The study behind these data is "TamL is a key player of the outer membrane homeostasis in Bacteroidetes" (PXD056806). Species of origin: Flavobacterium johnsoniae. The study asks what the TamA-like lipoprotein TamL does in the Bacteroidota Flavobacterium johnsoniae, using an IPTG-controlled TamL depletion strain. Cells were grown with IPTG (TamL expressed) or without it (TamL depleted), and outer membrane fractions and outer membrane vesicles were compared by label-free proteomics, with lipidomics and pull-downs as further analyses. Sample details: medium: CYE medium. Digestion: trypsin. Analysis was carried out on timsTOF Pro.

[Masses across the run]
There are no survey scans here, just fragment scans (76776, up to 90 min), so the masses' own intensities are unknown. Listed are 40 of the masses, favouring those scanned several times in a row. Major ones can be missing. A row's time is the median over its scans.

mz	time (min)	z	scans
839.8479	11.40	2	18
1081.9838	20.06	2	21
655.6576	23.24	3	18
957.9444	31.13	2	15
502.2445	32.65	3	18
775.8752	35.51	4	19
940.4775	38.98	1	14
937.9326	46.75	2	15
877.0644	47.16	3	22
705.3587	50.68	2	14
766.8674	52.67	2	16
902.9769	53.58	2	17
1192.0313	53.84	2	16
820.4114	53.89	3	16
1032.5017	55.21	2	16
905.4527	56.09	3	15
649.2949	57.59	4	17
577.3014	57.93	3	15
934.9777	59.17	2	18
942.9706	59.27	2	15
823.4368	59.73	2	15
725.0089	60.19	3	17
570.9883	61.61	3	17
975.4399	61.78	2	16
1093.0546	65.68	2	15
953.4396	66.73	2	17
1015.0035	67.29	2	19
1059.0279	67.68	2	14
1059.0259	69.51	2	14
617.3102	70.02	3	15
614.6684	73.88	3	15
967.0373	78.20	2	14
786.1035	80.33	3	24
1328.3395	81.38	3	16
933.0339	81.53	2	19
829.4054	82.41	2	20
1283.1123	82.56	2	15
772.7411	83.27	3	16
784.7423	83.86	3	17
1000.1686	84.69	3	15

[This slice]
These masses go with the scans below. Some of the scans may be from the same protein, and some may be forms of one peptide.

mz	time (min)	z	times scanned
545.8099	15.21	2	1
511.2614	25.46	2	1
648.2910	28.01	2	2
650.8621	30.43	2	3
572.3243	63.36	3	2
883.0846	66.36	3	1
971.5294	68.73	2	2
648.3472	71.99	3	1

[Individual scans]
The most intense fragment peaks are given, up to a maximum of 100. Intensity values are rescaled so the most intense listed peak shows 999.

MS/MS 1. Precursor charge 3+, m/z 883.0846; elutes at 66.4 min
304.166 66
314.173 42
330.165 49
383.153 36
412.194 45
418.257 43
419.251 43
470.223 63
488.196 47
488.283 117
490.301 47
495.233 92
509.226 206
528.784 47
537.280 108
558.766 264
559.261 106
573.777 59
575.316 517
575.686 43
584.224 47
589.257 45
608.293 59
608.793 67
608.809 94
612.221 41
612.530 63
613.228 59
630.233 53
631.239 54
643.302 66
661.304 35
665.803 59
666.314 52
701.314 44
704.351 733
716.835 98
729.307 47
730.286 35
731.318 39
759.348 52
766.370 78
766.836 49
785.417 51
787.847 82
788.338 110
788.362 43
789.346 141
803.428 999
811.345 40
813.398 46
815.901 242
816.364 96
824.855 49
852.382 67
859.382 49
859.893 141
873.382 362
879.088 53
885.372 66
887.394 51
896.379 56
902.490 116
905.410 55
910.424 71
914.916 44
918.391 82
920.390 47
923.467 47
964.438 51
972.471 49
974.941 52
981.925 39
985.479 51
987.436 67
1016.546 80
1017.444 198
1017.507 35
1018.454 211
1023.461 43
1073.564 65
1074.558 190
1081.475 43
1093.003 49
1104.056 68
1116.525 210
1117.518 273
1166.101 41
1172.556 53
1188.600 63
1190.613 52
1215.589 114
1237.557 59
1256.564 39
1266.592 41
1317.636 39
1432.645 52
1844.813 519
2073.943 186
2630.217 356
Potential peptides:
1. VMKDDAEEVVVDEDGNVVESAIER (99%)
Peaks accounted for:
304.166: y2
488.283: y4
575.316: y5
704.351: y6
803.428: y7
902.490: y8
1016.546: y9
1073.564: y10
537.280: y10^2+
1188.600: y11
1317.636: y12
1432.645: y13
716.835: y13^2+
766.370: y14^2+
815.901: y15^2+
589.257: b5
789.346: b7
918.391: b8
1017.444: b9
509.226: b9^2+
1116.525: b10
558.766: b10^2+
1215.589: b11
608.293: b11^2+
665.803: b12^2+
787.847: b14^2+
816.364: b15^2+
873.382: b16^2+
1844.813: b17
1172.556: b22^2+
785.417: y7-18
985.479: y18-18^2+
314.173: internal VVD
608.793: b11^2+ 13C
1018.454: b9 13C

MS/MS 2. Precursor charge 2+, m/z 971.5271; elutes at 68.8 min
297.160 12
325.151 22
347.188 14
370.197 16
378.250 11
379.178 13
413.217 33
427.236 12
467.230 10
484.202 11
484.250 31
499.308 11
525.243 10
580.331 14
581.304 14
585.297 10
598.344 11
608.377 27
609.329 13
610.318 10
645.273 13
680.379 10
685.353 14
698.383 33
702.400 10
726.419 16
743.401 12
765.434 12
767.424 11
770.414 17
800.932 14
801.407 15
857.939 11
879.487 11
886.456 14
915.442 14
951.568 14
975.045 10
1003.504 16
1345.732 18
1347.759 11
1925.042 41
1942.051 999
Potential peptides:
1. ANGVAAITIKEGDELLEAK (90%)
Peaks accounted for:
347.188: y3
702.400: y6
1003.504: y9
1345.732: y12
765.434: y14^2+
800.932: y15^2+
413.217: b5
484.250: b6
698.383: b8
685.353: b14^2+
325.151: b4-17
467.230: b6-17
680.379: b8-18
1942.051: prec

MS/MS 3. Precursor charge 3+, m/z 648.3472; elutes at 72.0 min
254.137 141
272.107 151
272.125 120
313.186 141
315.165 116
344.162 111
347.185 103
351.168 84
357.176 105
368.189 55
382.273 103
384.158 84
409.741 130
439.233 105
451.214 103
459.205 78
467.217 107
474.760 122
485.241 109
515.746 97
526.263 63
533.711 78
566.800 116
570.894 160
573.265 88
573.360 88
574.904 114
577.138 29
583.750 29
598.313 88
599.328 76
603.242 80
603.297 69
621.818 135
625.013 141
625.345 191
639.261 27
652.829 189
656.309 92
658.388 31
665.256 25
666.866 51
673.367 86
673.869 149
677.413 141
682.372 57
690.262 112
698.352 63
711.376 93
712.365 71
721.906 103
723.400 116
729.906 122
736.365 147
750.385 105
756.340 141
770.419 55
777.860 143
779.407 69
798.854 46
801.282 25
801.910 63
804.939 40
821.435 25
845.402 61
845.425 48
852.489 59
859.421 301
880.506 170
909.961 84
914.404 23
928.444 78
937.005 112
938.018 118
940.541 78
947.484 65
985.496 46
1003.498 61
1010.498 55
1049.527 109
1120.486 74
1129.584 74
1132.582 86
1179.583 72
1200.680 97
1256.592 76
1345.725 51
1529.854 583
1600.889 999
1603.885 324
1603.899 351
Potential peptides:
1. AN(deam)GVAAITIKEGDELLEAK (40%)
Peaks accounted for:
573.360: y5
1003.498: y9
1345.725: y12
673.367: y12^2+
729.906: y13^2+
1529.854: y14
1600.889: y15
485.241: b6
598.313: b7
940.541: b10
985.496: y9-18
467.217: b6-18
272.125: internal N(deam)GV
315.165: internal KEG

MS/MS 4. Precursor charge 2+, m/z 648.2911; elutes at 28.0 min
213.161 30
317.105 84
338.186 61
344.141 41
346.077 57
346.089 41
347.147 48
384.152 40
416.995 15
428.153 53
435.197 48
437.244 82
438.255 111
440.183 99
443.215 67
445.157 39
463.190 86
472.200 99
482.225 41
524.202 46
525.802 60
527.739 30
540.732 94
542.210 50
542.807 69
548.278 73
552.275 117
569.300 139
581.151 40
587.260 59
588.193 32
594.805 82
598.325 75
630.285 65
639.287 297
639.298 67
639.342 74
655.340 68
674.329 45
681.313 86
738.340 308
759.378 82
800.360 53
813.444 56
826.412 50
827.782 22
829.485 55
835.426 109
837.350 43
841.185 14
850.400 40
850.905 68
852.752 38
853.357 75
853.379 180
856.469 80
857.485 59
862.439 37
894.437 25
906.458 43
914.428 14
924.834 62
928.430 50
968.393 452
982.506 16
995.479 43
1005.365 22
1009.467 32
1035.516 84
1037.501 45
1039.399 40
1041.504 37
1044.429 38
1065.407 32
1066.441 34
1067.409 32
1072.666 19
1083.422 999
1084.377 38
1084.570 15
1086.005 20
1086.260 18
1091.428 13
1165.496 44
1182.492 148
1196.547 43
Potential peptides:
1. LVDDDGEDVYR (99%)
Peaks accounted for:
338.186: y2
437.244: y3
552.275: y4
681.313: y5
738.340: y6
853.379: y7
968.393: y8
1083.422: y9
542.210: y9^2+
1182.492: y10
213.161: b2
443.215: b4
1065.407: y9-18
639.287: prec-18^2+
346.089: internal DDD
445.157: internal VDDD

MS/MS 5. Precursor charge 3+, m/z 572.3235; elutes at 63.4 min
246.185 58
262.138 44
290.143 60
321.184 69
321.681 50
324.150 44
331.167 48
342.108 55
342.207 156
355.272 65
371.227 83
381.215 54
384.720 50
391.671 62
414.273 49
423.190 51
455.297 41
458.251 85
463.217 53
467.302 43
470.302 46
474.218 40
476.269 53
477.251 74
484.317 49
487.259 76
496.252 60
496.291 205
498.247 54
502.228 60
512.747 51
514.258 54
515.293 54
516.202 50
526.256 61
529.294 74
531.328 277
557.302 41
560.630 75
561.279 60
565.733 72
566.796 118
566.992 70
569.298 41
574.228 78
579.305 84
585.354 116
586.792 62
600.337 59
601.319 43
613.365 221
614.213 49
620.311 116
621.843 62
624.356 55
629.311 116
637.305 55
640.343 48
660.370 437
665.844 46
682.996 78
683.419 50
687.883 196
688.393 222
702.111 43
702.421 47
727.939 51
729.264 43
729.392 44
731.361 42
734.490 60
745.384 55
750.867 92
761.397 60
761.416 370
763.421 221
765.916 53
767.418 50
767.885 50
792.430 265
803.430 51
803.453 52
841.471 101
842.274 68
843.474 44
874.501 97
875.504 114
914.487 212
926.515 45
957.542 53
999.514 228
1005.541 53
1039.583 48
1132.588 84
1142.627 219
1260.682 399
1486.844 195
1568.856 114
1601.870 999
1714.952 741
Potential peptides:
1. IDLIKEELTEIRDK (99%)
Peaks accounted for:
262.138: y2
531.328: y4
660.370: y5
761.416: y6
381.215: y6^2+
874.501: y7
1132.588: y9
566.796: y9^2+
1260.682: y10
1486.844: y12
496.291: y12^3+
1601.870: y13
342.207: b3
841.471: b7
1568.856: b13
321.681: y5-18^2+
621.843: y10-18^2+
792.430: y13-18^2+
1714.952: prec
355.272: internal LIK
371.227: internal IKE
484.317: internal LIKE

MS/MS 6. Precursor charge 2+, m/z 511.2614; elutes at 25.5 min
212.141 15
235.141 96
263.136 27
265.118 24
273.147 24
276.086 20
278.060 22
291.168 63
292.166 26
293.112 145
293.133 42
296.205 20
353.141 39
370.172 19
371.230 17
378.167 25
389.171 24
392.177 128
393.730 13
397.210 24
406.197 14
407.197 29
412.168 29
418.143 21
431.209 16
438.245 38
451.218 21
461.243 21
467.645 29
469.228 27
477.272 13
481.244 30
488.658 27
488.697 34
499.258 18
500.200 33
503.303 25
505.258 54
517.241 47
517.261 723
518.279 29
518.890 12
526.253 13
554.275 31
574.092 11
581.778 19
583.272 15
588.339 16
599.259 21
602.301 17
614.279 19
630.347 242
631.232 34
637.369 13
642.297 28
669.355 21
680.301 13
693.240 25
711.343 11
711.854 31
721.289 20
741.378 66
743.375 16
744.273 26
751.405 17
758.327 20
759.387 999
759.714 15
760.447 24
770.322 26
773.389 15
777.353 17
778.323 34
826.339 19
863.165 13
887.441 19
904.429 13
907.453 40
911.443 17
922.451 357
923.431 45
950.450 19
Potential peptides:
1. VYEIPEGSK (99%)
Peaks accounted for:
291.168: y3
517.261: y5
630.347: y6
759.387: y7
922.451: y8
263.136: b2
392.177: b3
505.258: b4
499.258: y5-18
741.378: y7-18
904.429: y8-18
235.141: a2
477.272: a4
265.118: internal YE-28
293.112: internal YE
397.210: internal IPEG
406.197: internal YEI
469.228: internal EIPE

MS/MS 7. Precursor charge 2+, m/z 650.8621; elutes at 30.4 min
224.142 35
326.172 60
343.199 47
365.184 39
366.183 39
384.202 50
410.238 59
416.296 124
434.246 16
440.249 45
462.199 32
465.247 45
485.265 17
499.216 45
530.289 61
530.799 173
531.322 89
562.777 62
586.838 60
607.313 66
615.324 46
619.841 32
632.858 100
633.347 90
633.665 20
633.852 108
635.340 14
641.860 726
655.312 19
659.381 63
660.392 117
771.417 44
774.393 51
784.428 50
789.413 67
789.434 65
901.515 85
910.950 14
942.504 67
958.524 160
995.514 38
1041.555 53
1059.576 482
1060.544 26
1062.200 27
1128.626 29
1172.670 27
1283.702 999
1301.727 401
Potential peptides:
1. QLTGLEQDKLR (99%)
Peaks accounted for:
416.296: y3
531.322: y4
659.381: y5
901.515: y7
958.524: y8
1059.576: y9
530.289: y9^2+
1172.670: y10
586.838: y10^2+
343.199: b3
1041.555: y9-18
224.142: b2-18
326.172: b3-17
995.514: b9-18
641.860: prec-18^2+

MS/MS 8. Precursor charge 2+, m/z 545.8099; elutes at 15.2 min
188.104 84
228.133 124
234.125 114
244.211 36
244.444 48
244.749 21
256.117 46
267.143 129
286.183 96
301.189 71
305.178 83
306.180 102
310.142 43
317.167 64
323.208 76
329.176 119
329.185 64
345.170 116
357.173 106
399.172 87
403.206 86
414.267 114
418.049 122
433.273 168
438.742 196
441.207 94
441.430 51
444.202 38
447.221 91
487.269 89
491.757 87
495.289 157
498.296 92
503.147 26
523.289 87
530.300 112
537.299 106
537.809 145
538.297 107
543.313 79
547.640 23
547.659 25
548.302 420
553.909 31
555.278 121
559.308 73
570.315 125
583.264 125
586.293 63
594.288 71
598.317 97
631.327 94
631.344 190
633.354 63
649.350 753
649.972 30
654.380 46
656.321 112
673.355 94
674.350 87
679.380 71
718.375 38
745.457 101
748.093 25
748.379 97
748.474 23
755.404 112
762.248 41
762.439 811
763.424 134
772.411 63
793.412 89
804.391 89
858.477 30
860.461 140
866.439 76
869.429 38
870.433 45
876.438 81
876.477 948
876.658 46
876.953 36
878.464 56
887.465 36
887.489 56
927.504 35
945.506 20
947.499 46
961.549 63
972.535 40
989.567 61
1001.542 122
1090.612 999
Potential peptides:
1. TLNITDKTGK (99%)
Peaks accounted for:
305.178: y3
433.273: y4
548.302: y5
649.350: y6
762.439: y7
876.477: y8
438.742: y8^2+
989.567: y9
495.289: y9^2+
329.185: b3
543.313: b5
887.489: b8
530.300: y5-18
631.344: y6-18
858.477: y8-18
972.535: y9-17
301.189: a3
537.299: prec-17^2+
1090.612: prec

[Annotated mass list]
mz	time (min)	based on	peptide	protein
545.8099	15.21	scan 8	TLNITDKTGK	gyrA
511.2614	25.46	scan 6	VYEIPEGSK	gyrA
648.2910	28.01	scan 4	LVDDDGEDVYR	gyrA
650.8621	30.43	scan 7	QLTGLEQDKLR	gyrA
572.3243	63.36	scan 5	IDLIKEELTEIRDK	gyrA
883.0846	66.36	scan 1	VMKDDAEEVVVDEDGNVVESAIER	gyrA
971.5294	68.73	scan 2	ANGVAAITIKEGDELLEAK	gyrA
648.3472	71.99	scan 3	AN(deam)GVAAITIKEGDELLEAK (only a guess)	gyrA, if the peptide is right

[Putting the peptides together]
- Scans 1, 2, 4, 5, 6, 7 and 8: 7 peptides of DNA gyrase subunit A (gyrA, A5FGR8). These scans cover residues 428-438, 462-475, 567-575, 636-654, 731-741, 752-761 and 818-841 of its 879 residues. Scan 3 may belong here too.